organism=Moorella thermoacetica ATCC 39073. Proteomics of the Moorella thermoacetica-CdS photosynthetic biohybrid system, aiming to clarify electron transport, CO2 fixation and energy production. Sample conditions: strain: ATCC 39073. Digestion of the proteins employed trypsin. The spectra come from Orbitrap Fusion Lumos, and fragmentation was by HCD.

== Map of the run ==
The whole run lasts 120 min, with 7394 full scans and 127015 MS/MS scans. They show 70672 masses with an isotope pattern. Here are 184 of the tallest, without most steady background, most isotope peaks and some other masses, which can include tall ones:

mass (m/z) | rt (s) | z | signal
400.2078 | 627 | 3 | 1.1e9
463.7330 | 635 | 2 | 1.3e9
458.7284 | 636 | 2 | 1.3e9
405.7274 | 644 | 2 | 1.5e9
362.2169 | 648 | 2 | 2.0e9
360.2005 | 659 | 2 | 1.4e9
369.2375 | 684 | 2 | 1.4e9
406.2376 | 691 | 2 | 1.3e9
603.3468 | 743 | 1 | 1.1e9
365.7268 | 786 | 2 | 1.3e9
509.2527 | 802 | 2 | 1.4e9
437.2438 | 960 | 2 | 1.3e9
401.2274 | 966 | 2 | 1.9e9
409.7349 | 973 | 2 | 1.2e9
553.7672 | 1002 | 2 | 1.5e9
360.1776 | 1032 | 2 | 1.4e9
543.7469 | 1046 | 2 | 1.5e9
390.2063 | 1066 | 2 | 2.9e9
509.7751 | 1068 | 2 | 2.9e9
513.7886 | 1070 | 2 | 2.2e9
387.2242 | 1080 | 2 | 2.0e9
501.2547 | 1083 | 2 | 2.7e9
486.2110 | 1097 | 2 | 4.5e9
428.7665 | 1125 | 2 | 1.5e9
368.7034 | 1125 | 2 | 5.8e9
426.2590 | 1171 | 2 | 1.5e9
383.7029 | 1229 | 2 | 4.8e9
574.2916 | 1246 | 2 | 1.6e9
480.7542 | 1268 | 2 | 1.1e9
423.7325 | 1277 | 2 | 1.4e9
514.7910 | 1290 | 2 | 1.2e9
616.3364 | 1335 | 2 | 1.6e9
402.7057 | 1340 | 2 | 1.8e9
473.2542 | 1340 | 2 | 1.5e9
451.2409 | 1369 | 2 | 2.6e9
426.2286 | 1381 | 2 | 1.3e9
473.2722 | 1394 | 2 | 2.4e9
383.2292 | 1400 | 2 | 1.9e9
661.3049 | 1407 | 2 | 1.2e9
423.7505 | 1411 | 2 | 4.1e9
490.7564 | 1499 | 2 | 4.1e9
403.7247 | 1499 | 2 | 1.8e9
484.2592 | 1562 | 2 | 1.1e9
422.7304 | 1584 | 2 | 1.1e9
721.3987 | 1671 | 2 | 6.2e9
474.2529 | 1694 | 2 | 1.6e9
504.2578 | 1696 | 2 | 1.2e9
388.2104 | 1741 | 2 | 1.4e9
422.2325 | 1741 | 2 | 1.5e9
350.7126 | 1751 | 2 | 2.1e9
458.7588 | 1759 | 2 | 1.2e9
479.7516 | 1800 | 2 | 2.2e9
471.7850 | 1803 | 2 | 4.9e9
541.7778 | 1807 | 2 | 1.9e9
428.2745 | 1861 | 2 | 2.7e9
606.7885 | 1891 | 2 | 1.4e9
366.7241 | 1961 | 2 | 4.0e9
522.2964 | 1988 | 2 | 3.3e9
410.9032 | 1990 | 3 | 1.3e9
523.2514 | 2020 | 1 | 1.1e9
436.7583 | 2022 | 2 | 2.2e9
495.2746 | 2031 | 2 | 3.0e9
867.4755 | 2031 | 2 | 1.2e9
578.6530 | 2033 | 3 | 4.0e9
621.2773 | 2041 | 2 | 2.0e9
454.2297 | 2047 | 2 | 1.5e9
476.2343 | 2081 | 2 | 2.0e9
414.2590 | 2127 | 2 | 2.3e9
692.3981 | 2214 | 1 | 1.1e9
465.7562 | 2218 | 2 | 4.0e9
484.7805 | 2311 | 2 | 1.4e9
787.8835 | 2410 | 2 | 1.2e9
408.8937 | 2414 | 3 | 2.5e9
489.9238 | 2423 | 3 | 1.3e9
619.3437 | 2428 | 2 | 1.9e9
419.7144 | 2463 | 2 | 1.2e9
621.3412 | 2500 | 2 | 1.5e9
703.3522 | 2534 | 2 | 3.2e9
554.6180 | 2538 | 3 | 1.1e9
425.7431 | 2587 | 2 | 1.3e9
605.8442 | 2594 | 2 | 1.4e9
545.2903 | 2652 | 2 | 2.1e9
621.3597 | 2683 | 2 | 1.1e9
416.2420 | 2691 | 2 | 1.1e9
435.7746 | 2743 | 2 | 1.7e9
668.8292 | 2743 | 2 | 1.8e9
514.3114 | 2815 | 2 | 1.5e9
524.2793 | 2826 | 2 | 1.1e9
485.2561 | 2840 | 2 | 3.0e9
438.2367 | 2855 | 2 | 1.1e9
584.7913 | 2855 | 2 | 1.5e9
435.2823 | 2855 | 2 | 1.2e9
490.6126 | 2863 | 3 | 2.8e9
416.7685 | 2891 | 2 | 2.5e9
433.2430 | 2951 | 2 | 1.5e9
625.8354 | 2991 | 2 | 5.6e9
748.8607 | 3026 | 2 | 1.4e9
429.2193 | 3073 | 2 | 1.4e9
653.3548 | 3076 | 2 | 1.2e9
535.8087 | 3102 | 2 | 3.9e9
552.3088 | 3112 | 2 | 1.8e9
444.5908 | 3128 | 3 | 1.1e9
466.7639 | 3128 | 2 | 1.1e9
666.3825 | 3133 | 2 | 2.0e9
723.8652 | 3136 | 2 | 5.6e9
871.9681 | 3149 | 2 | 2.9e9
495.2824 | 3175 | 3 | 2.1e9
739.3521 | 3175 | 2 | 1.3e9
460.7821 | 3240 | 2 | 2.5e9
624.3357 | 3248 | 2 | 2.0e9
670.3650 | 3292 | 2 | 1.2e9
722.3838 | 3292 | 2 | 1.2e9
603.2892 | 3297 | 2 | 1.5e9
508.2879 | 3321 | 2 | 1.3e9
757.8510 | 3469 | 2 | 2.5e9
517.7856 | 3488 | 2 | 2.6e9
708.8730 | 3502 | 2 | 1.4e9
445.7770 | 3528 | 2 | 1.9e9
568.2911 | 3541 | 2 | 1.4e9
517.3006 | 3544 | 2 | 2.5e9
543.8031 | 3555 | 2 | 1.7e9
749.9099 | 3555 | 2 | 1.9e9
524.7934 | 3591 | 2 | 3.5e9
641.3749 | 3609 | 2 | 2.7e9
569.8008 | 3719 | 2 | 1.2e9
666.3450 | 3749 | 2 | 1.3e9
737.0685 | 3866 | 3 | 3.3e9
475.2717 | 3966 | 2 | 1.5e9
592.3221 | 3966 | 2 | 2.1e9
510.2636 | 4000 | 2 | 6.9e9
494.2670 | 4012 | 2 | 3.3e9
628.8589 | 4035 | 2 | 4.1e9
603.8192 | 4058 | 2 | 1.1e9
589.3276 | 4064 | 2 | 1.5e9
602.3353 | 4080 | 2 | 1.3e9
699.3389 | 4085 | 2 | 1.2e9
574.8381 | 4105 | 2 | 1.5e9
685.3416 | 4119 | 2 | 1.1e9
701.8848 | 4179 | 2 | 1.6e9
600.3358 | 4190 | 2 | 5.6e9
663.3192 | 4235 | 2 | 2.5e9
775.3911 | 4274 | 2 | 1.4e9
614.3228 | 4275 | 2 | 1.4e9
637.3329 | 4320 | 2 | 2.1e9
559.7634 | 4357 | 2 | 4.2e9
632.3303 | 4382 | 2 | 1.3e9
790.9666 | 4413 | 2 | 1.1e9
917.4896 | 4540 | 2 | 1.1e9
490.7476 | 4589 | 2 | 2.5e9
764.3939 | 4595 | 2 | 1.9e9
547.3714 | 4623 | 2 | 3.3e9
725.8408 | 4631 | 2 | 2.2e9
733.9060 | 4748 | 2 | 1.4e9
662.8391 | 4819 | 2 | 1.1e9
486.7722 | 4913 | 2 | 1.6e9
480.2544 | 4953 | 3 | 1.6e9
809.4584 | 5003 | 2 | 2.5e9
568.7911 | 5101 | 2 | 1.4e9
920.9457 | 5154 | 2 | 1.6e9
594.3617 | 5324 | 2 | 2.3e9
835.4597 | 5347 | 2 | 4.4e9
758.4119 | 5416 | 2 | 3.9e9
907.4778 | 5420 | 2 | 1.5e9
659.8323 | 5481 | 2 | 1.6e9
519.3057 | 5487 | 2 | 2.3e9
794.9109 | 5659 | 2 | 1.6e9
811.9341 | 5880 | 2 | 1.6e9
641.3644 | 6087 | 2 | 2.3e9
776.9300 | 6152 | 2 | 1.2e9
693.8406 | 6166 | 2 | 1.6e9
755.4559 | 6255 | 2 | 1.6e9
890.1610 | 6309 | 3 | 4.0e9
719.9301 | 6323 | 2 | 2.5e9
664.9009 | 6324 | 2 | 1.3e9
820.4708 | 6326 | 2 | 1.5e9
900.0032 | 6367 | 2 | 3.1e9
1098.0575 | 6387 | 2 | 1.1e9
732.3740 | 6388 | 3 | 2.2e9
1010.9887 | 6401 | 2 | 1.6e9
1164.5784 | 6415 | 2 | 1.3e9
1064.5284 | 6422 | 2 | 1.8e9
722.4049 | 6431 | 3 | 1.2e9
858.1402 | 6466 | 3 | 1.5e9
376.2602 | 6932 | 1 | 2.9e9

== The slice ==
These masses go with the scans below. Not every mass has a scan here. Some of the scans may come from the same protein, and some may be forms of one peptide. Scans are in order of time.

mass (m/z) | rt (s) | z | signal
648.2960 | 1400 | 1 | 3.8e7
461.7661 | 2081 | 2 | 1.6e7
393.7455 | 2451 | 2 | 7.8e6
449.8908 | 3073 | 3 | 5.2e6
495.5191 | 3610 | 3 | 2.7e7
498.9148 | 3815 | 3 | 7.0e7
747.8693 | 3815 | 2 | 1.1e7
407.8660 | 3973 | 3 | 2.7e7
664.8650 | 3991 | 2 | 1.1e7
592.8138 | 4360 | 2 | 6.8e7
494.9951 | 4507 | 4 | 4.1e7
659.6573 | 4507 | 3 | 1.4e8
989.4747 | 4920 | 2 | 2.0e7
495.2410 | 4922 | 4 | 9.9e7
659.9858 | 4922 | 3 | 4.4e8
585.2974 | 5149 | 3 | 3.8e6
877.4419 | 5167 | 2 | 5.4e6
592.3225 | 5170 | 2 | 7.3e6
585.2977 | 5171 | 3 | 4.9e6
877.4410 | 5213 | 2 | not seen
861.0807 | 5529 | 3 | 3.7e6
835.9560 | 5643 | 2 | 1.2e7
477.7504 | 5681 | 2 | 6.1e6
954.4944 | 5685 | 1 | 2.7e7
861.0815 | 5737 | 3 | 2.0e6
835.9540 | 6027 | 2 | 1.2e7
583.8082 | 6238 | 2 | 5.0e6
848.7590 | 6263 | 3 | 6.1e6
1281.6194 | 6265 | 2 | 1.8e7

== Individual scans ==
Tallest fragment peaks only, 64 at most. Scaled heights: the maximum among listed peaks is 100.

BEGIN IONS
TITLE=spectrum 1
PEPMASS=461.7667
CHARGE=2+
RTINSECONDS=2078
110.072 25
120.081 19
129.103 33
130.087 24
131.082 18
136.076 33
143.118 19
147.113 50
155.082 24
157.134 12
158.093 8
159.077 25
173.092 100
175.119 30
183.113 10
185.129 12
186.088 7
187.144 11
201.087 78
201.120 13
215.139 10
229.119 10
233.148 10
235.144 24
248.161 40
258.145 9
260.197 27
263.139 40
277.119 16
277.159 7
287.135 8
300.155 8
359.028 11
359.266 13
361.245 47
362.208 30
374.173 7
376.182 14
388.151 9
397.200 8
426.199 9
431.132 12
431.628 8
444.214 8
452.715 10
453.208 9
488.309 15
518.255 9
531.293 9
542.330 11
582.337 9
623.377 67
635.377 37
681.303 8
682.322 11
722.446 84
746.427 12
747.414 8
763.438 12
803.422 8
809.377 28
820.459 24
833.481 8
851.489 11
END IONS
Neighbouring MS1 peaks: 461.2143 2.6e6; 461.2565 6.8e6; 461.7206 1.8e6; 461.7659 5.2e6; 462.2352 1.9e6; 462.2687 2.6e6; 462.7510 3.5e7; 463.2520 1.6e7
Rank 1: AEVYVLTK
Match probability: 99%
Labelled peaks:
129.103  y1-H2O+
130.087  y1-NH3+
136.076  Y immonium
147.113  y1+
173.092  a2+
187.144  int(LT-CO)
201.087  b2+
215.139  int(LT)
229.119  int(EV)
235.144  int(VY-CO)
248.161  y2+
263.139  int(VY)
300.155  b3+
361.245  y3+
362.208  int(VYV)
623.377  y5+
722.446  y6+
833.481  y7-H2O+
851.489  y7+

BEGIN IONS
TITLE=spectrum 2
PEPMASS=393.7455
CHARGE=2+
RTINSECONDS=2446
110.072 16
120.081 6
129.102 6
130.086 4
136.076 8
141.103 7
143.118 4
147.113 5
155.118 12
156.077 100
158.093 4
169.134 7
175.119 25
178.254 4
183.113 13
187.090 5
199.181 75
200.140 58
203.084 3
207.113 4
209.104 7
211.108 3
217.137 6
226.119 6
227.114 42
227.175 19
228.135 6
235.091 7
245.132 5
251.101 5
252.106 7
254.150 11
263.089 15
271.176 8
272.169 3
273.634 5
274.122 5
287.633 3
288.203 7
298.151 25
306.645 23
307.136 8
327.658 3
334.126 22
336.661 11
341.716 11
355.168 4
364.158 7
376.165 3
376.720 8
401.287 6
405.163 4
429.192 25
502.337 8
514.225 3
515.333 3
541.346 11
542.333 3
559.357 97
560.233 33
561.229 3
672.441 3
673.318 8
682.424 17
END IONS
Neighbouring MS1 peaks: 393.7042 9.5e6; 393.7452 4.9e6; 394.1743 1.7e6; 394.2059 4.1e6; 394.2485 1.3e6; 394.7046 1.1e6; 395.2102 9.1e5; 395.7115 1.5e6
Rank 1: NIGTLLR
Match probability: 99%
Labelled peaks:
158.093  y1-NH3+
175.119  y1+
200.140  a2+
211.108  b2-NH3+
228.135  b2+
271.176  y2-NH3+
288.203  y2+
401.287  y3+
502.337  y4+
541.346  y5-H2O+
542.333  y5-NH3+
559.357  y5+
672.441  y6+

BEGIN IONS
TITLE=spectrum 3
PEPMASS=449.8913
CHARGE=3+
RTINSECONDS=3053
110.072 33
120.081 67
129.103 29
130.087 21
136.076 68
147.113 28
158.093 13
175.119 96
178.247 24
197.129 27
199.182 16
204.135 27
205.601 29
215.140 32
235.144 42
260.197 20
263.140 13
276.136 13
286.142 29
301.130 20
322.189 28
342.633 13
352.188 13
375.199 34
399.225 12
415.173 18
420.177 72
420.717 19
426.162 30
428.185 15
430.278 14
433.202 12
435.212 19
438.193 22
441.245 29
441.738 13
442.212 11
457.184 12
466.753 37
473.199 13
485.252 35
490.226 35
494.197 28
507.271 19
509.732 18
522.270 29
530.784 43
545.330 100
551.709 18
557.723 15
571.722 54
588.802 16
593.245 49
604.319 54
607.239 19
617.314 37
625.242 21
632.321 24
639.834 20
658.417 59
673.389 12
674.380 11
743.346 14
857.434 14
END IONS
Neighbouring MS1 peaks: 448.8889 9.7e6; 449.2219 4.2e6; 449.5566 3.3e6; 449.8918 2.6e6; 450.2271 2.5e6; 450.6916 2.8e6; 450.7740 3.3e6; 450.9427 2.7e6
Rank 1: NGYRPQFYFR
Match probability: 99%
Labelled peaks:
120.081  F immonium
136.076  Y immonium
158.093  y1-NH3+
175.119  y1+
322.189  y2+
485.252  y3+
507.271  y7++
588.802  y8++
617.314  y9++
632.321  y4+
743.346  y5-NH3+
857.434  y6+

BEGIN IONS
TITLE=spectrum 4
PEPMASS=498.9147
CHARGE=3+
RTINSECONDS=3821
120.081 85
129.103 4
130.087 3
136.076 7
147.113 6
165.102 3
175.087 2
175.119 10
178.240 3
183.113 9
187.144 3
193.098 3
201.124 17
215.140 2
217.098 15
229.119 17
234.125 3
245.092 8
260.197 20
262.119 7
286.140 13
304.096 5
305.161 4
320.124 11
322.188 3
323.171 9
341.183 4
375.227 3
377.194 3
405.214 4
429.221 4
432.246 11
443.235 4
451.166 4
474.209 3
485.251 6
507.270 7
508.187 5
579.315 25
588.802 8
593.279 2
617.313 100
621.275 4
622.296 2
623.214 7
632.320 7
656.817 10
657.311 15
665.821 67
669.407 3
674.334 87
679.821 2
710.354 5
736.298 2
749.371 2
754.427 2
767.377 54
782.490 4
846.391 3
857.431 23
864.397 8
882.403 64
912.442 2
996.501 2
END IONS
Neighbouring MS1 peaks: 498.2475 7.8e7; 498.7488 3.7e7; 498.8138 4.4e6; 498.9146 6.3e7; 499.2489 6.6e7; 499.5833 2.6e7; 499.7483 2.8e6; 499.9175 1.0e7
Relative to scan 3, the neutral mass is about 147.07 Da heavier. Recurring here: that scan's y1+, y2+, y3+, y4+, y6+, y7++, y8++ and y9++.
Rank 1: FNGYRPQFYFR
Match probability: 99%
Labelled peaks:
120.081  F immonium
136.076  Y immonium
175.119  y1+
234.125  a2+
245.092  b2-NH3+
262.119  b2+
305.161  y2-NH3+
322.188  y2+
377.194  int(GYR)
429.221  y6++
485.251  y3+
507.270  y7++
588.802  y8++
617.313  y9++
621.275  b5-NH3+
632.320  y4+
665.821  y10-NH3++
674.334  y10++
846.391  b7-NH3+
857.431  y6+
996.501  y7-NH3+

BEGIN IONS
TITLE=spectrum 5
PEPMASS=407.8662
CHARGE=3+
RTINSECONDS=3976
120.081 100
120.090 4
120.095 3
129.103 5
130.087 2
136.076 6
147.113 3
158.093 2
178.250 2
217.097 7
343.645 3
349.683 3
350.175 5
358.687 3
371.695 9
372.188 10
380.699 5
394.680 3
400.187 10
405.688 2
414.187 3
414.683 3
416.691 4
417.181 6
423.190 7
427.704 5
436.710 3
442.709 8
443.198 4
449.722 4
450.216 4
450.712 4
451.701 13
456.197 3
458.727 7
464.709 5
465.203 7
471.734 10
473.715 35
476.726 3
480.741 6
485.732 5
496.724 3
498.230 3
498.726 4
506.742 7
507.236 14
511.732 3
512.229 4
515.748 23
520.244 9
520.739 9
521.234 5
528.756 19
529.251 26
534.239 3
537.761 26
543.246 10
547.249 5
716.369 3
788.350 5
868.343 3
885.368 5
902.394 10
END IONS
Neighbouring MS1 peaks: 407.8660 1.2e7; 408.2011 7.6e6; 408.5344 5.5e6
Rank 1: unknown

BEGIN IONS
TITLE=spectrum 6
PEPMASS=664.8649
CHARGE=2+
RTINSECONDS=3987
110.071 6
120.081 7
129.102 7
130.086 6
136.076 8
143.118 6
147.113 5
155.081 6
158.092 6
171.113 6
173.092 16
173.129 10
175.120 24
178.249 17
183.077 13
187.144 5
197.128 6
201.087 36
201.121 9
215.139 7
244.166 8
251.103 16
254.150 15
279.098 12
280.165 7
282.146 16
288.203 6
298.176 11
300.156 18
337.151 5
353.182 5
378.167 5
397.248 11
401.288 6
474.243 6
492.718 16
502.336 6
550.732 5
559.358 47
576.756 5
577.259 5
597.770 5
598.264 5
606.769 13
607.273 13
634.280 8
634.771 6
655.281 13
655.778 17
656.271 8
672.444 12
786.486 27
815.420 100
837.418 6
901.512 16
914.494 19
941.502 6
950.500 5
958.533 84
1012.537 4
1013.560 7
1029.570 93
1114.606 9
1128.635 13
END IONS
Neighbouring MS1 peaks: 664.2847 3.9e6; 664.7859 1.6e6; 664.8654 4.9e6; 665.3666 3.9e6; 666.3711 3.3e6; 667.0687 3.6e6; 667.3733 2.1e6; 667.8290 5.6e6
Relative to scan 2, the neutral mass is about 542.24 Da heavier. Recurring here: that scan's y1+, y2+, y3+, y4+, y5+ and y6+.
Rank 1: EAVAGDNIGTLLR
Match probability: 99%
Labelled peaks:
143.118  int(AV-CO)
158.092  y1-NH3+
171.113  int(AV)
173.092  a2+
175.120  y1+
183.077  b2-H2O+
187.144  int(TL-CO)
197.128  int(TL-H2O)
201.087  b2+
215.139  int(TL)
282.146  b3-H2O+
288.203  y2+
300.156  b3+
353.182  b4-H2O+
401.288  y3+
502.336  y4+
559.358  y5+
672.444  y6+
786.486  y7+
901.512  y8+
941.502  y9-NH3+
958.533  y9+
1012.537  y10-NH3+
1029.570  y10+
1128.635  y11+

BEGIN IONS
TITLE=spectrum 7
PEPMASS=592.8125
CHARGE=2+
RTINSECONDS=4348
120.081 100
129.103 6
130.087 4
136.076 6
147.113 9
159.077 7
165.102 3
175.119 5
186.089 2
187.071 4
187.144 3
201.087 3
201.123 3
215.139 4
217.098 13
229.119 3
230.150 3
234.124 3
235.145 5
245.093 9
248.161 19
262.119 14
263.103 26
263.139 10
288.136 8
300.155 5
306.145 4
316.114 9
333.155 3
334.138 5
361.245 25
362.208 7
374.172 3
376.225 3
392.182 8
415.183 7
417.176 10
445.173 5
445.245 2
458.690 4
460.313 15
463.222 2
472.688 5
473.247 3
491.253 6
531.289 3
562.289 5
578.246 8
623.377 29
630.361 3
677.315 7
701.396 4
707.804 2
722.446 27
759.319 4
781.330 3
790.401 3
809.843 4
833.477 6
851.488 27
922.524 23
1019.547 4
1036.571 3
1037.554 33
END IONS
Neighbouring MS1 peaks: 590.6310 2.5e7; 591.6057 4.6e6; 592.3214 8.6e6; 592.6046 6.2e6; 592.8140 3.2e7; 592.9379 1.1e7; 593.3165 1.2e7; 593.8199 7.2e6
Compared with scan 1, this peptide measures about 262.09 Da heavier. Shared peaks include scan 1's y1+, y2+, y3+, y5+, y6+ and y7+.
Rank 1: FN(deam)AEVYVLTK
Match probability: 95%
Labelled peaks:
120.081  F immonium
129.103  y1-H2O+
130.087  y1-NH3+
136.076  Y immonium
147.113  y1+
159.077  int(N(deam)A-CO)
187.071  int(N(deam)A)
187.144  int(LT-CO)
201.087  int(AE)
201.123  int(EV-CO)
215.139  int(LT)
229.119  int(EV)
230.150  y2-H2O+
235.145  int(VY-CO)
245.093  b2-H2O+
248.161  y2+
263.103  b2+
263.139  int(VY)
300.155  int(AEV)
306.145  a3+
316.114  int(N(deam)AE)
334.138  b3+
361.245  y3+
362.208  int(VYV)
374.172  int(EVY-H2O)
376.225  int(YVL)
392.182  int(EVY)
415.183  int(N(deam)AEV)
445.173  b4-H2O+
460.313  y4+
463.222  int(AEVY)
491.253  int(EVYV)
623.377  y5+
722.446  y6+
833.477  y7-H2O+
851.488  y7+
922.524  y8+
1019.547  y9-H2O+
1037.554  y9+

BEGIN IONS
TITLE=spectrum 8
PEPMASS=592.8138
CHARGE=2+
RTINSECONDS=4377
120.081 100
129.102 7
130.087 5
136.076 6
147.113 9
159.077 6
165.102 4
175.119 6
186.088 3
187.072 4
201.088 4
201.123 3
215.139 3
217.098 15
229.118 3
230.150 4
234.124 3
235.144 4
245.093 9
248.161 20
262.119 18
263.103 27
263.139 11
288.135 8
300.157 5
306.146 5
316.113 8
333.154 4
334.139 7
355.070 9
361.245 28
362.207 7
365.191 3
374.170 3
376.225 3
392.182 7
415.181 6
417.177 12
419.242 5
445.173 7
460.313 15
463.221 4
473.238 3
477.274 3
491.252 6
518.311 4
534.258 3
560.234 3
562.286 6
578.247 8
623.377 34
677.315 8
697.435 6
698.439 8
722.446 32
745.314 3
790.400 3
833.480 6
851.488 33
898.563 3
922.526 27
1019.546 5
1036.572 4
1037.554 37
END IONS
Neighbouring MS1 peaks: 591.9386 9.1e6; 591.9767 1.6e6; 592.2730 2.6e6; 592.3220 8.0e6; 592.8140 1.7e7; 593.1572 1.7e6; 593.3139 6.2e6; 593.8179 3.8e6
Same precursor as scan 7 and at about the same time. Shared peaks include that scan's y2+, y3+, y4+, y5+, y6+, y7+, y8+ and y9+.
Rank 1: FN(deam)AEVYVLTK
Match probability: 95%
Labelled peaks:
120.081  F immonium
129.102  y1-H2O+
130.087  y1-NH3+
136.076  Y immonium
147.113  y1+
159.077  int(N(deam)A-CO)
187.072  int(N(deam)A)
201.088  int(AE)
201.123  int(EV-CO)
215.139  int(LT)
229.118  int(EV)
230.150  y2-H2O+
235.144  int(VY-CO)
245.093  b2-H2O+
248.161  y2+
263.103  b2+
263.139  int(VY)
300.157  int(AEV)
306.146  a3+
316.113  int(N(deam)AE)
334.139  b3+
361.245  y3+
362.207  int(VYV)
374.170  int(EVY-H2O)
376.225  int(YVL)
392.182  int(EVY)
415.181  int(N(deam)AEV)
445.173  b4-H2O+
460.313  y4+
463.221  int(AEVY)
477.274  int(YVLT)
491.252  int(EVYV)
623.377  y5+
722.446  y6+
833.480  y7-H2O+
851.488  y7+
922.526  y8+
1019.546  y9-H2O+
1037.554  y9+

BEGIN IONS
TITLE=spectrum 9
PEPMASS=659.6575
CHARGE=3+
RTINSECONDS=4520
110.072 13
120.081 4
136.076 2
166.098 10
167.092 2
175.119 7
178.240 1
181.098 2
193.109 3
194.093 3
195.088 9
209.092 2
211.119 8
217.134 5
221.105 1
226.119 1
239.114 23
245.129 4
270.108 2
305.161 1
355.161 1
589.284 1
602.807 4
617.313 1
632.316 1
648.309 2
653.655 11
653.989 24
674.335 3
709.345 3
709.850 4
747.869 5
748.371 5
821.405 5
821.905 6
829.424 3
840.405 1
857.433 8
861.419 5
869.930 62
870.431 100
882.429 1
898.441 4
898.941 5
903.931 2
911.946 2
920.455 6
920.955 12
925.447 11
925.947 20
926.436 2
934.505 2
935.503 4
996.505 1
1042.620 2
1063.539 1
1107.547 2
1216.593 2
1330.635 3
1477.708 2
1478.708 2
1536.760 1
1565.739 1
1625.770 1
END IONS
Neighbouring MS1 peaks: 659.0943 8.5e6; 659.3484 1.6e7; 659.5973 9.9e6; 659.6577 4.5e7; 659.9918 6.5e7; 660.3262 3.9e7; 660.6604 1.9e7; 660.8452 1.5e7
Compared with scan 4, this peptide measures about 482.23 Da heavier. Recurring here: that scan's y1+, y4+, y6+, y9++ and y10++.
Rank 1: HTPFFNGYRPQFYFR
Match probability: 99%
Labelled peaks:
110.072  H immonium
120.081  F immonium
136.076  Y immonium
175.119  y1+
211.119  a2+
217.134  int(PF-CO)
221.105  b2-H2O+
226.119  int(PQ)
239.114  b2+
245.129  int(PF)
305.161  y2-NH3+
617.313  y9++
632.316  y4+
653.655  p-H2O+++
653.989  p-NH3+++
674.335  y10++
747.869  y11++
748.371  y11++ iso1
821.405  y12++
821.905  y12++ iso1
840.405  y6-NH3+
857.433  y6+
861.419  y13-NH3++
869.930  y13++
870.431  y13++ iso1
911.946  y14-NH3++
920.455  y14++
920.955  y14++ iso1
996.505  y7-NH3+
1216.593  y9-NH3+
1330.635  y10-NH3+
1477.708  y11-NH3+
1478.708  y11-NH3+ iso1

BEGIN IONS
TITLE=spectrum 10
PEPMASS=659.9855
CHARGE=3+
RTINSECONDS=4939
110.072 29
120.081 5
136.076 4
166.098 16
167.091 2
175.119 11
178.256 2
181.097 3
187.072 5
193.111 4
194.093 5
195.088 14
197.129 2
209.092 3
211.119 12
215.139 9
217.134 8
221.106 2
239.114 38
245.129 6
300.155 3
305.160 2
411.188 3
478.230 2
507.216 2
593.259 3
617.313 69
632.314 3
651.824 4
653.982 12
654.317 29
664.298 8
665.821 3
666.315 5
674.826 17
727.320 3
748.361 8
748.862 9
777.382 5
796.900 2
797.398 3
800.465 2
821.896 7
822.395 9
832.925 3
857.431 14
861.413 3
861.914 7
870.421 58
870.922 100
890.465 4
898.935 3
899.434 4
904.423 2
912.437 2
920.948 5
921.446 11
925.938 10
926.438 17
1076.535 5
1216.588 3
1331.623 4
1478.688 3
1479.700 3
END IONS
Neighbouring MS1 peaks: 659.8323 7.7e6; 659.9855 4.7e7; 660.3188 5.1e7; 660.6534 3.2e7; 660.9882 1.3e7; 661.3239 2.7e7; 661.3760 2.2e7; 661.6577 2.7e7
Compared with scan 9, this peptide measures about 0.98 Da heavier. Shared peaks include scan 9's b2+, y1+, y4+, y6+ and y9++. Shifted by that mass, divided by the ion's charge: that scan's y10++ to 674.826, y11++ to 748.361, y12++ to 821.896, y13++ to 870.421, y14++ to 920.948.
Rank 1: HTPFFN(deam)GYRPQFYFR
Match probability: 90%
Labelled peaks:
110.072  H immonium
120.081  F immonium
136.076  Y immonium
175.119  y1+
211.119  a2+
217.134  int(PF-CO)
221.106  b2-H2O+
239.114  b2+
245.129  int(PF)
305.160  y2-NH3+
617.313  y9++
632.314  y4+
653.982  p-H2O+++
654.317  p-NH3+++
666.315  y10-NH3++
674.826  y10++
727.320  b6-H2O+
748.361  y11++
748.862  y11++ iso1
821.896  y12++
822.395  y12++ iso1
857.431  y6+
861.914  y13-NH3++
870.421  y13++
870.922  y13++ iso1
912.437  y14-NH3++
920.948  y14++
921.446  y14++ iso1
1216.588  y9-NH3+
1331.623  y10-NH3+
1478.688  y11-NH3+
1479.700  y11-NH3+ iso1

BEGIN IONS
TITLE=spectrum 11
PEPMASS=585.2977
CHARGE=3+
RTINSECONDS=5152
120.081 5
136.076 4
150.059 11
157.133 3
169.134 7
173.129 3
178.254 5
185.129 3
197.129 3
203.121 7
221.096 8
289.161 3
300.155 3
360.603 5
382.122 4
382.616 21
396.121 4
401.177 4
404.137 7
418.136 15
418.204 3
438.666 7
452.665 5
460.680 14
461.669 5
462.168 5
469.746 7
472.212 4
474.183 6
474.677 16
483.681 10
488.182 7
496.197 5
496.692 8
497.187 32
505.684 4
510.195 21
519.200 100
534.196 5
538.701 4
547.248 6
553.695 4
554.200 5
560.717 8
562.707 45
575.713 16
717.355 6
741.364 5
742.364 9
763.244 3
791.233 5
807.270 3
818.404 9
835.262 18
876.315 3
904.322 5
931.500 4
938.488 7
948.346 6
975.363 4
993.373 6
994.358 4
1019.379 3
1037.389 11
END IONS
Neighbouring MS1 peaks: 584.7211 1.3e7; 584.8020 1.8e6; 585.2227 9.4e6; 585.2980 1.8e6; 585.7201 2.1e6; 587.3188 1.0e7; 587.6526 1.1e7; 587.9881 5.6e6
Rank 1: FNAEVYVLTK(ac)EEGGR
Match probability: 40%
Labelled peaks:
120.081  F immonium
136.076  Y immonium
289.161  y3+
401.177  y4-NH3+
418.204  y4+
547.248  y5+
717.355  y6+
818.404  y7+
931.500  y8+

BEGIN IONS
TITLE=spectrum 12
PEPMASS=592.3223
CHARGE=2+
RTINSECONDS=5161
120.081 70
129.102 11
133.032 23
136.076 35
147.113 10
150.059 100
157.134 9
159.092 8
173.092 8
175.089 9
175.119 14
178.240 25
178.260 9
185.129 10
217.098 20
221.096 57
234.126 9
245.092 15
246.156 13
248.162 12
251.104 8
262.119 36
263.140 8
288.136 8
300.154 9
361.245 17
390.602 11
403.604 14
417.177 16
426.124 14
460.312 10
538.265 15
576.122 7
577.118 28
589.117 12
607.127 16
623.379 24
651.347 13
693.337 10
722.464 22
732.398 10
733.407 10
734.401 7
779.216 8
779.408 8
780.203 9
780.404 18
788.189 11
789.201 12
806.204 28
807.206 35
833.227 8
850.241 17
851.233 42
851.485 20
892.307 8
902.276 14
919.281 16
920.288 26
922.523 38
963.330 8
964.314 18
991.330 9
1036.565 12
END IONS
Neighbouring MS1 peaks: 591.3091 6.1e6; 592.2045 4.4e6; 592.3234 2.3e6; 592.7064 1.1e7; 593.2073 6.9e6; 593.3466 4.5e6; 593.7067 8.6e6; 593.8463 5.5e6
Compared with scan 7, this peptide measures about 0.98 Da lighter. Shared peaks include scan 7's y1+, y2+, y3+, y4+, y5+, y7+ and y8+. Moved by the same mass: that scan's b2+ to 262.119, y9+ to 1036.565.
Rank 1: FNAEVYVLTK
Match probability: 99%
Labelled peaks:
120.081  F immonium
129.102  y1-H2O+
136.076  Y immonium
147.113  y1+
234.126  a2+
245.092  b2-NH3+
248.162  y2+
262.119  b2+
300.154  int(AEV)
361.245  y3+
460.312  y4+
623.379  y5+
851.485  y7+
922.523  y8+
1036.565  y9+

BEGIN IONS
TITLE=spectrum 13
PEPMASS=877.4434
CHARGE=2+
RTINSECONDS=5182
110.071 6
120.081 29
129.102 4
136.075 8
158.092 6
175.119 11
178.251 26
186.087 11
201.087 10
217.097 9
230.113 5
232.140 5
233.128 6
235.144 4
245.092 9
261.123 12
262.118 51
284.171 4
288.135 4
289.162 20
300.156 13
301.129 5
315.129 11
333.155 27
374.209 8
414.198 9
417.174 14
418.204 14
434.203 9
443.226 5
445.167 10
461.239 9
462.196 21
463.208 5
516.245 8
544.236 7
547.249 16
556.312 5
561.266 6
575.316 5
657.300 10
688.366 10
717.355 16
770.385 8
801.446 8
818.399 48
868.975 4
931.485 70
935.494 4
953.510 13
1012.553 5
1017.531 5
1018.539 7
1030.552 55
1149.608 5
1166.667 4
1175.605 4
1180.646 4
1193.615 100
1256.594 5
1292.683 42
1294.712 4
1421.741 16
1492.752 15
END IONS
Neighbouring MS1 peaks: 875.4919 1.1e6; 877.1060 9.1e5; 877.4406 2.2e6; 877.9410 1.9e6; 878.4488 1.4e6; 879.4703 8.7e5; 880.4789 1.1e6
Against scan 12, the neutral mass is about 570.24 Da heavier. Recurring here: scan 12's b2+. Moved by the same mass: that scan's y1+ to 717.355 (y6+ here), y2+ to 818.399 (y7+ here), y3+ to 931.485 (y8+ here), y4+ to 1030.552 (y9+ here), y5+ to 1193.615 (y10+ here).
Rank 1: FNAEVYVLTK(ac)EEGGR
Match probability: 90%
Labelled peaks:
120.081  F immonium
136.075  Y immonium
158.092  y1-NH3+
175.119  y1+
186.087  int(NA)
201.087  int(AE)
232.140  y2+
245.092  b2-NH3+
262.118  b2+
289.162  y3+
300.156  int(K(ac)E)
315.129  int(NAE)
333.155  b3+
414.198  int(NAEV)
418.204  y4+
434.203  a4+
445.167  b4-NH3+
462.196  b4+
544.236  b5-NH3+
547.249  y5+
561.266  b5+
717.355  y6+
818.399  y7+
931.485  y8+
1030.552  y9+
1175.605  y10-H2O+
1193.615  y10+
1292.683  y11+
1492.752  y13+

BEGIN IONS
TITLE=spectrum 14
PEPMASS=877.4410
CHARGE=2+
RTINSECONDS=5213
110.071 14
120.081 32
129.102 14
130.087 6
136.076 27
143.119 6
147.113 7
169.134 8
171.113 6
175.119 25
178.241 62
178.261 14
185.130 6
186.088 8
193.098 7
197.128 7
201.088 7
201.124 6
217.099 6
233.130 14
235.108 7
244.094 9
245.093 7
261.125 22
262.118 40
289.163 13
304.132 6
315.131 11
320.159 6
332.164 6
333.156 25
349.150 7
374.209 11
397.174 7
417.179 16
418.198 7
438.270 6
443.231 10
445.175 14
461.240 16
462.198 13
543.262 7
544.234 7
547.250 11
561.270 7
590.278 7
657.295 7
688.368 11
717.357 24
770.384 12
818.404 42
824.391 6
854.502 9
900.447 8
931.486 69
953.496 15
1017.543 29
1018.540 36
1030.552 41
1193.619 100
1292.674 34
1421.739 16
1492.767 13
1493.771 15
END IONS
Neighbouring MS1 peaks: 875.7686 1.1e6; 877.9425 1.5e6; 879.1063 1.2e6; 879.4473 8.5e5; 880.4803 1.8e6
The same precursor as scan 13. Recurring here: that scan's y5+, y6+, y7+, y8+, y9+, y10+, y11+ and y13+.
Rank 1: FNAEVYVLTK(ac)EEGGR
Match probability: 90%
Labelled peaks:
120.081  F immonium
136.076  Y immonium
143.119  K(ac) immonium
175.119  y1+
186.088  int(NA)
201.088  int(AE)
244.094  int(EGG)
245.093  b2-NH3+
262.118  b2+
289.163  y3+
315.131  int(NAE)
333.156  b3+
418.198  y4+
445.175  b4-NH3+
462.198  b4+
543.262  b5-H2O+
544.234  b5-NH3+
547.250  y5+
561.270  b5+
717.357  y6+
818.404  y7+
931.486  y8+
1030.552  y9+
1193.619  y10+
1292.674  y11+
1421.739  y12+
1492.767  y13+
1493.771  y13+ iso1

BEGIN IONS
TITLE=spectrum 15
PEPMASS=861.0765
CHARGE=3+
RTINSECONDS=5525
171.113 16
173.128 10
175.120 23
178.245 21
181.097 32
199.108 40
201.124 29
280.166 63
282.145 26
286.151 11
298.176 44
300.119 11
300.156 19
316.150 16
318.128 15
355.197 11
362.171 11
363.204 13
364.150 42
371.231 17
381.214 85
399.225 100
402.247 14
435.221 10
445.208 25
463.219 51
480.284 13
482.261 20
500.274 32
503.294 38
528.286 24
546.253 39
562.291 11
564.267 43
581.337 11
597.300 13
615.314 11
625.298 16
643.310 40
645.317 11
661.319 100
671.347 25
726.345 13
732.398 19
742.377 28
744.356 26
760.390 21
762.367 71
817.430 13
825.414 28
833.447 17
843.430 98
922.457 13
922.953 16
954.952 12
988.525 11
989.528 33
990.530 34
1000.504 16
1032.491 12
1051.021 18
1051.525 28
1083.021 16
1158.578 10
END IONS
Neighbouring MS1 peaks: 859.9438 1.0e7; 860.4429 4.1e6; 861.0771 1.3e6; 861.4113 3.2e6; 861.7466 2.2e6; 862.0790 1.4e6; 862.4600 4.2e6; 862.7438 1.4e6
Rank 1: TTDVTGVVNLPEGVEM(ox)VMPGDNIR with a sodium ion in place of a proton (+21.982 Da); the site is not settled
Match probability: 20%
Other candidates: TTDVTGVVNLPEGVEMVM(ox)PGDNIR + a sodium ion in place of a proton (+21.982 Da) (site open) 10%
The fragments leave the site open.
Labelled peaks, taking the likeliest candidate:
175.120  y1+
300.119  b3-H2O+
318.128  b3+
402.247  y3+
671.347  y6+
1000.504  y19-CH4SO++
1032.491  y19++
1051.021  y20-CH4SO++
1051.525  y20-CH4SO++ iso1
1083.021  y20++

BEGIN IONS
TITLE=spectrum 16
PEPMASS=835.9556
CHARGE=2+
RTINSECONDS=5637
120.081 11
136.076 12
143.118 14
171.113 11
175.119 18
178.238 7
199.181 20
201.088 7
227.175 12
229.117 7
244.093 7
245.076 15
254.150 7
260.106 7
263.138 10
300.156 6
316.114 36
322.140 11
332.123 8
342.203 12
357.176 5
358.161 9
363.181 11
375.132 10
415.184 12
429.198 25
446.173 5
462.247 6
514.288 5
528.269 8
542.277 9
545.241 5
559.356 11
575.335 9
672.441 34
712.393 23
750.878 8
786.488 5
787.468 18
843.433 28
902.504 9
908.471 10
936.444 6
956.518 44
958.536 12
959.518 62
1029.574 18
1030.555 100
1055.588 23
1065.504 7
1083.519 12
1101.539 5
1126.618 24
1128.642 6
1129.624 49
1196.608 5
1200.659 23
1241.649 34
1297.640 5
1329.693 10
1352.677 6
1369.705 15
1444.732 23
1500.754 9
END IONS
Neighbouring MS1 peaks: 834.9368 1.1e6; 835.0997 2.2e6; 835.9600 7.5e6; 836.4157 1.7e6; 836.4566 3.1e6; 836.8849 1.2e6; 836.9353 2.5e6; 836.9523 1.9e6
Against scan 6, the neutral mass is about 342.18 Da heavier. Recurring here: that scan's y1+, y5+ and y6+.
Rank 1: ILDEAVAGDN(deam)IGTLLR
Match probability: 99%
Labelled peaks:
143.118  int(AV-CO)
171.113  int(AV)
175.119  y1+
199.181  a2+
201.088  int(EA)
227.175  b2+
229.117  int(LD)
244.093  int(AGD)
245.076  int(DE)
300.156  int(EAV)
316.114  int(DEA)
342.203  b3+
358.161  int(LDE)
415.184  int(DEAV)
429.198  int(LDEA)
559.356  y5+
672.441  y6+
712.393  b7+
787.468  y7+
902.504  y8+
959.518  y9+
1030.555  y10+
1129.624  y11+
1200.659  y12+
1329.693  y13+
1444.732  y14+

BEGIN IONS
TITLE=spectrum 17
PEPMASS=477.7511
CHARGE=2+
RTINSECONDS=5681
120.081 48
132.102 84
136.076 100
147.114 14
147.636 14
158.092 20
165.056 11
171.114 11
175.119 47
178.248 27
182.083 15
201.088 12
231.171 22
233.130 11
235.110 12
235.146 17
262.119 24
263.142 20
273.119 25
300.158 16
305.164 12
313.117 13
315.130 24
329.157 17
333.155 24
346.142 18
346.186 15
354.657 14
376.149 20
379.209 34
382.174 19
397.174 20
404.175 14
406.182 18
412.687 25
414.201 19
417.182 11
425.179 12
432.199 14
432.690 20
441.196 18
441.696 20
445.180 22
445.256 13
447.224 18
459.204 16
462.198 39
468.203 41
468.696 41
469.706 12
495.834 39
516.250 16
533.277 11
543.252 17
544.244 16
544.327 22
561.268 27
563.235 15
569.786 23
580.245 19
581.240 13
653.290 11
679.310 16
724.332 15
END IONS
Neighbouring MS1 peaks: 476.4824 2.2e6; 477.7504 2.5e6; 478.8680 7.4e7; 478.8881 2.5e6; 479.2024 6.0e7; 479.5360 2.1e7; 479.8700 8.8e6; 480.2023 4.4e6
Against scan 12, the neutral mass is about 229.14 Da lighter. The peaks in common include that scan's b2+. Shifted by that mass: that scan's y3+ to 132.102 (y1+ here), y4+ to 231.171 (y2+ here).
Rank 1: FNAEVYVL
Match probability: 98%
Labelled peaks:
120.081  F immonium
132.102  y1+
136.076  Y immonium
231.171  y2+
262.119  b2+
300.158  int(AEV)
305.164  a3+
315.130  int(NAE)
333.155  b3+
414.201  int(NAEV)
462.198  b4+
543.252  b5-H2O+
544.244  b5-NH3+
561.268  b5+
724.332  b6+

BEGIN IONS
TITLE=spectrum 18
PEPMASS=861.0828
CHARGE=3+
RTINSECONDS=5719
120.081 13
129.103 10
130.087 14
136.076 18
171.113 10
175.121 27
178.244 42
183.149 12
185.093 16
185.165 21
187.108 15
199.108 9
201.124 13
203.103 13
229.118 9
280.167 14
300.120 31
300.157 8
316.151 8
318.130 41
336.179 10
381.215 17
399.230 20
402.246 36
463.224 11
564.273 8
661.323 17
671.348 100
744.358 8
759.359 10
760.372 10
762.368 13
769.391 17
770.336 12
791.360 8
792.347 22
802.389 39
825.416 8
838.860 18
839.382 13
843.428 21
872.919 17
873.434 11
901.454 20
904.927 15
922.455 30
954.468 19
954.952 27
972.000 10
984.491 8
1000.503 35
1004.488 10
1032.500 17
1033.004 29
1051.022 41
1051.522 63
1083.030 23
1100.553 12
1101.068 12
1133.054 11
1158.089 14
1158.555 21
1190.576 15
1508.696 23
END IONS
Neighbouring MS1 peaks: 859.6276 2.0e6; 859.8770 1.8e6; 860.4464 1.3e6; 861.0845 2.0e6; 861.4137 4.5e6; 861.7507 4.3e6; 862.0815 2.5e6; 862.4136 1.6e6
Rank 1: TTDVTGVVNLPEGVEM(ox)VMPGDNIR plus a sodium ion in place of a proton (+21.982 Da), site not determined
Match probability: 90%
Labelled peaks:
175.121  y1+
185.093  b2-H2O+
203.103  b2+
300.120  b3-H2O+
316.151  int(TDV)
318.130  b3+
336.179  y6++
402.246  y3+
671.348  y6+
759.359  y14-CH4SO++
791.360  y14++
802.389  y7+
839.382  y15-NH3++
872.919  y16-CH4SO++
901.454  y8+
904.927  y16++
922.455  y17-CH4SO++
954.468  y17++
984.491  y9-CH4SO+
1000.503  y19-CH4SO++
1032.500  y19++
1033.004  y19++ iso1
1051.022  y20-CH4SO++
1051.522  y20-CH4SO++ iso1
1083.030  y20++

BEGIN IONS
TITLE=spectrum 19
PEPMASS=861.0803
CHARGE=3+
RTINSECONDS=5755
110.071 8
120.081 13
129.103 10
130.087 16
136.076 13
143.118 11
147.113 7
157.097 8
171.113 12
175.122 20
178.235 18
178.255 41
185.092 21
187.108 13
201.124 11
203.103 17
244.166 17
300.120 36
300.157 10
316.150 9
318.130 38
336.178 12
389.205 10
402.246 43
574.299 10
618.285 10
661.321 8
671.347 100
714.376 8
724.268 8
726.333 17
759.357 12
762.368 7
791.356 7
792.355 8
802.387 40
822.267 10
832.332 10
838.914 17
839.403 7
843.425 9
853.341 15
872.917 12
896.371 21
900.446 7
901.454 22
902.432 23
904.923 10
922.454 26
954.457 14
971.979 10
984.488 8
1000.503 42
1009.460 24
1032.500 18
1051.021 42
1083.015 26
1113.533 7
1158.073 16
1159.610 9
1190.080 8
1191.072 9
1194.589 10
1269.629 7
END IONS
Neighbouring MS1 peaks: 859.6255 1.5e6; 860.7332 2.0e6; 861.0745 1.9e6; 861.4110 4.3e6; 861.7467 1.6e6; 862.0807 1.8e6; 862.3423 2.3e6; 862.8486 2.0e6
The same precursor as scan 18. The peaks in common include scan 18's y6++, y7+, y8+, y14++, y16++, y17++, y19++ and y20++.
Rank 1: TTDVTGVVNLPEGVEM(ox)VMPGDNIR with a sodium ion in place of a proton (+21.982 Da) (unlocalised)
Match probability: 90%
Labelled peaks:
129.103  int(GV-CO)
157.097  int(GV)
175.122  y1+
185.092  b2-H2O+
201.124  int(VT)
203.103  b2+
300.120  b3-H2O+
316.150  int(TDV)
318.130  b3+
336.178  y6++
402.246  y3+
574.299  y5+
671.347  y6+
759.357  y14-CH4SO++
791.356  y14++
802.387  y7+
872.917  y16-CH4SO++
901.454  y8+
904.923  y16++
922.454  y17-CH4SO++
954.457  y17++
1000.503  y19-CH4SO++
1032.500  y19++
1051.021  y20-CH4SO++
1083.015  y20++
1113.533  y10-CH4SO+
1158.073  y22-CH4SO++
1190.080  y22++
1269.629  y12-CH4SO+

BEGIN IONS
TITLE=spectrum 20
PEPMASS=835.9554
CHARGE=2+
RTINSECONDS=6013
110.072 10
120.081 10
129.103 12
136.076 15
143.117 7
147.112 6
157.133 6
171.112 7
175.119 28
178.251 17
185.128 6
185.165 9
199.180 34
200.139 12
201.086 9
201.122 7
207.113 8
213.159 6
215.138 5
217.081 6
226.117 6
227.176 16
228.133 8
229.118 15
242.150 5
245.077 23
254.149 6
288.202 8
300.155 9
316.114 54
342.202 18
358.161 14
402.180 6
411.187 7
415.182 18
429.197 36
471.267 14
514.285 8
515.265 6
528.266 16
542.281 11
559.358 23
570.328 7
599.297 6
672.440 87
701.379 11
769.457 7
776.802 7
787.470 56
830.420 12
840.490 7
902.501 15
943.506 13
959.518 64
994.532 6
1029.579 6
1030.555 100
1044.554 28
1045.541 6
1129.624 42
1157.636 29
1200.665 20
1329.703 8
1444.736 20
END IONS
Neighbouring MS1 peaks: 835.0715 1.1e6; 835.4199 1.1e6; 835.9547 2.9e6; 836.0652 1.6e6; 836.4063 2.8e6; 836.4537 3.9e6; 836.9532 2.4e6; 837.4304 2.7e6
Same precursor as scan 16, but 6 min later. Recurring here: that scan's y7+, y8+, y9+, y10+, y11+, y12+, y13+ and y14+.
Rank 1: ILDEAVAGDN(deam)IGTLLR
Match probability: 99%
Labelled peaks:
143.117  int(AV-CO)
171.112  int(AV)
175.119  y1+
199.180  a2+
201.086  int(EA)
201.122  int(LD-CO)
215.138  int(TL)
217.081  int(DE-CO)
227.176  b2+
228.133  int(VAG)
229.118  int(LD)
242.150  int(AVA)
245.077  int(DE)
288.202  y2+
300.155  int(EAV)
316.114  int(DEA)
342.202  b3+
358.161  int(LDE)
415.182  int(DEAV)
429.197  int(LDEA)
514.285  a5+
542.281  b5+
559.358  y5+
672.440  y6+
769.457  y7-H2O+
787.470  y7+
902.501  y8+
959.518  y9+
1030.555  y10+
1129.624  y11+
1200.665  y12+
1329.703  y13+
1444.736  y14+

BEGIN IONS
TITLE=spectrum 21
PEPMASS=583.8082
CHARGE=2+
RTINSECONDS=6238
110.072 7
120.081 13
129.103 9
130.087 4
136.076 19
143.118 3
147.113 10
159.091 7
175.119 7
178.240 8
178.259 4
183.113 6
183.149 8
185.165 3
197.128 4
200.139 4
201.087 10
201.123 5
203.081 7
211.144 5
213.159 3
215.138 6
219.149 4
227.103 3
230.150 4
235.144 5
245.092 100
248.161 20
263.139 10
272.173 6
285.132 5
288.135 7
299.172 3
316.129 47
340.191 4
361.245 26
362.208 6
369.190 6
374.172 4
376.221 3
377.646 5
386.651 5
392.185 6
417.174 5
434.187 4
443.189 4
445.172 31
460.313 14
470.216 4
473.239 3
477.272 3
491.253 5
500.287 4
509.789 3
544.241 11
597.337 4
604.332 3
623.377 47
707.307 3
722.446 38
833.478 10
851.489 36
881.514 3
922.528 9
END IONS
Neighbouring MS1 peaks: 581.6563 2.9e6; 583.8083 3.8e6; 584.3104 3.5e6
Against scan 12, this peptide measures about 17.03 Da lighter. Shared peaks include scan 12's y1+, y2+, y3+, y4+, y5+, y7+ and y8+. Shifted by that mass: scan 12's b2+ to 245.092.
Rank 1: FN(-nh3)AEVYVLTK
Match probability: 75%
Labelled peaks:
120.081  F immonium
129.103  y1-H2O+
130.087  y1-NH3+
136.076  Y immonium
147.113  y1+
185.165  int(VL-CO)
197.128  int(LT-H2O)
201.087  int(AE)
213.159  int(VL)
215.138  int(LT)
230.150  y2-H2O+
235.144  int(VY-CO)
245.092  b2+
248.161  y2+
263.139  int(VY)
288.135  a3+
316.129  b3+
361.245  y3+
362.208  int(VYV)
374.172  int(EVY-H2O)
376.221  int(YVL)
392.185  int(EVY)
417.174  a4+
445.172  b4+
460.313  y4+
477.272  int(YVLT)
491.253  int(EVYV)
544.241  b5+
623.377  y5+
707.307  b6+
722.446  y6+
833.478  y7-H2O+
851.489  y7+
922.528  y8+

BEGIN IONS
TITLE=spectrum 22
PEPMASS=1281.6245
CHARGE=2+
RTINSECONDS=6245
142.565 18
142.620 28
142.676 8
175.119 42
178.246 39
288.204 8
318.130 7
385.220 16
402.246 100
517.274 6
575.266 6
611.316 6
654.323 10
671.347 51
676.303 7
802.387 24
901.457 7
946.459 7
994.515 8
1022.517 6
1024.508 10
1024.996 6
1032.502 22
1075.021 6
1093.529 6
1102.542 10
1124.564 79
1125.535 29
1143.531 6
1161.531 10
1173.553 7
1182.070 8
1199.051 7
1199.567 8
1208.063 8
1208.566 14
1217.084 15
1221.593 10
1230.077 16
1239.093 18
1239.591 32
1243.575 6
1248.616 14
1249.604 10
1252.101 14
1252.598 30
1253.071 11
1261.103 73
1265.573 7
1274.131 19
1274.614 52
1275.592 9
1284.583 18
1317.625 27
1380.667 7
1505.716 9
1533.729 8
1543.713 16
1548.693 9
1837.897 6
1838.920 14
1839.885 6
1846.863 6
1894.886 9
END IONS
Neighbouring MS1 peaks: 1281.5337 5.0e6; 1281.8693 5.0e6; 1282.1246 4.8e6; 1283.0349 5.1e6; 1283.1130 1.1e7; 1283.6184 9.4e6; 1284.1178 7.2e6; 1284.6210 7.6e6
Rank 1: TTDVTGVVNLP(ox)EGVEMVMPGDNIR isolated at M+3
Match probability: 90%
Labelled peaks:
175.119  y1+
288.204  y2+
318.130  b3+
385.220  y3-NH3+
402.246  y3+
517.274  y4+
575.266  b6+
654.323  y6-NH3+
671.347  y6+
802.387  y7+
901.457  y8+
1032.502  y9+
1143.531  y10-H2O+
1161.531  y10+
1243.575  y11-NH3+
1317.625  y12+

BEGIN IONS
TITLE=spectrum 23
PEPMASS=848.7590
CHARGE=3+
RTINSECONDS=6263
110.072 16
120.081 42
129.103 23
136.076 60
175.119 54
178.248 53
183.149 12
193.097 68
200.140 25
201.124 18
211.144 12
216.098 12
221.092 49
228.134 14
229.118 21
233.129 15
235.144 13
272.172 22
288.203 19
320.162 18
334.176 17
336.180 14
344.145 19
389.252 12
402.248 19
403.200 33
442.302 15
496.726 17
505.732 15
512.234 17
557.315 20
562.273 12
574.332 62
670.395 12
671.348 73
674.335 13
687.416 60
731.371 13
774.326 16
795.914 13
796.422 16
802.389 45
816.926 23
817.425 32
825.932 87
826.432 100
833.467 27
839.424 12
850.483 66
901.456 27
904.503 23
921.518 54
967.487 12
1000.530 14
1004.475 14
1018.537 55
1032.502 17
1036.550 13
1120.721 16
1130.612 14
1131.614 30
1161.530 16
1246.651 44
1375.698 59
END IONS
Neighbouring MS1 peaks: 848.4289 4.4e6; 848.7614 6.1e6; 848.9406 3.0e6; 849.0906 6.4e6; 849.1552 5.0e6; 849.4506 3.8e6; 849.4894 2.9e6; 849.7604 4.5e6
Rank 1: TTDVTGVVNLPEGVEMVMPGDNIR isolated at M+1
Match probability: 90%
Labelled peaks:
175.119  y1+
288.203  y2+
336.180  y6++
402.248  y3+
671.348  y6+
674.335  b7+
802.389  y7+
901.456  y8+
1000.530  b10+
1032.502  y9+
1161.530  y10+

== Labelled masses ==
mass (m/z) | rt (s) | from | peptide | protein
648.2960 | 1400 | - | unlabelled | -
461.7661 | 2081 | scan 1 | AEVYVLTK | tuf
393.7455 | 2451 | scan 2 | NIGTLLR | tuf
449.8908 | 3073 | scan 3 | NGYRPQFYFR | tuf
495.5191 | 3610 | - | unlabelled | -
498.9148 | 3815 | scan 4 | FNGYRPQFYFR | tuf
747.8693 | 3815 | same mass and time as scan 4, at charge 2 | FNGYRPQFYFR | tuf
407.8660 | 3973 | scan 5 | unlabelled | -
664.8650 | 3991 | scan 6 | EAVAGDNIGTLLR | tuf
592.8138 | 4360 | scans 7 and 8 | FN(deam)AEVYVLTK | tuf
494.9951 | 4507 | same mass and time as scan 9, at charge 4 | HTPFFNGYRPQFYFR | tuf
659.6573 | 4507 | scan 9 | HTPFFNGYRPQFYFR | tuf
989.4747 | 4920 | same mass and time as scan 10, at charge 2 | HTPFFN(deam)GYRPQFYFR | tuf
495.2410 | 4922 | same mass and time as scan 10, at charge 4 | HTPFFN(deam)GYRPQFYFR | tuf
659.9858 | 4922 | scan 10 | HTPFFN(deam)GYRPQFYFR | tuf
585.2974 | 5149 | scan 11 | FNAEVYVLTK(ac)EEGGR (only a guess) | tuf, if the peptide is right
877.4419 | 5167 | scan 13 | FNAEVYVLTK(ac)EEGGR | tuf
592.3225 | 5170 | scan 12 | FNAEVYVLTK | tuf
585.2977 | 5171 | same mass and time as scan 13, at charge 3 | FNAEVYVLTK(ac)EEGGR | tuf
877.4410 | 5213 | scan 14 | FNAEVYVLTK(ac)EEGGR | tuf
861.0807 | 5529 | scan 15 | TTDVTGVVNLPEGVEM(ox)VMPGDNIR with a sodium ion in place of a proton (+21.982 Da); the site is not settled (only a guess) | tuf, if the peptide is right
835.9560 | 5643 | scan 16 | ILDEAVAGDN(deam)IGTLLR | tuf
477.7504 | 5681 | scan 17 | FNAEVYVL | tuf
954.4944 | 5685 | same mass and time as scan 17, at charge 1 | FNAEVYVL | tuf
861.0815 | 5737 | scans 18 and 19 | TTDVTGVVNLPEGVEM(ox)VMPGDNIR and a sodium ion in place of a proton (+21.982 Da), position not fixed by the fragments | tuf
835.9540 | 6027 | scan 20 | ILDEAVAGDN(deam)IGTLLR | tuf
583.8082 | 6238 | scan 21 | FN(-nh3)AEVYVLTK (uncertain) | tuf, if the peptide is right
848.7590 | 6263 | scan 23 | TTDVTGVVNLPEGVEMVMPGDNIR isolated at M+1 | tuf
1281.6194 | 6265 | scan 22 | TTDVTGVVNLP(ox)EGVEMVMPGDNIR isolated at M+3 | tuf

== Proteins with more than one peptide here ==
- Scans 1, 2, 3, 4, 6, 7, 8, 9, 10, 12, 13, 14, 16, 17, 18, 19, 20, 22 and 23: 11 peptides of Elongation factor Tu (tuf, Q2RFP5). These scans cover residues 271-286 and 311-364 of its 400 residues. Scans 11, 15 and 21 may belong here too.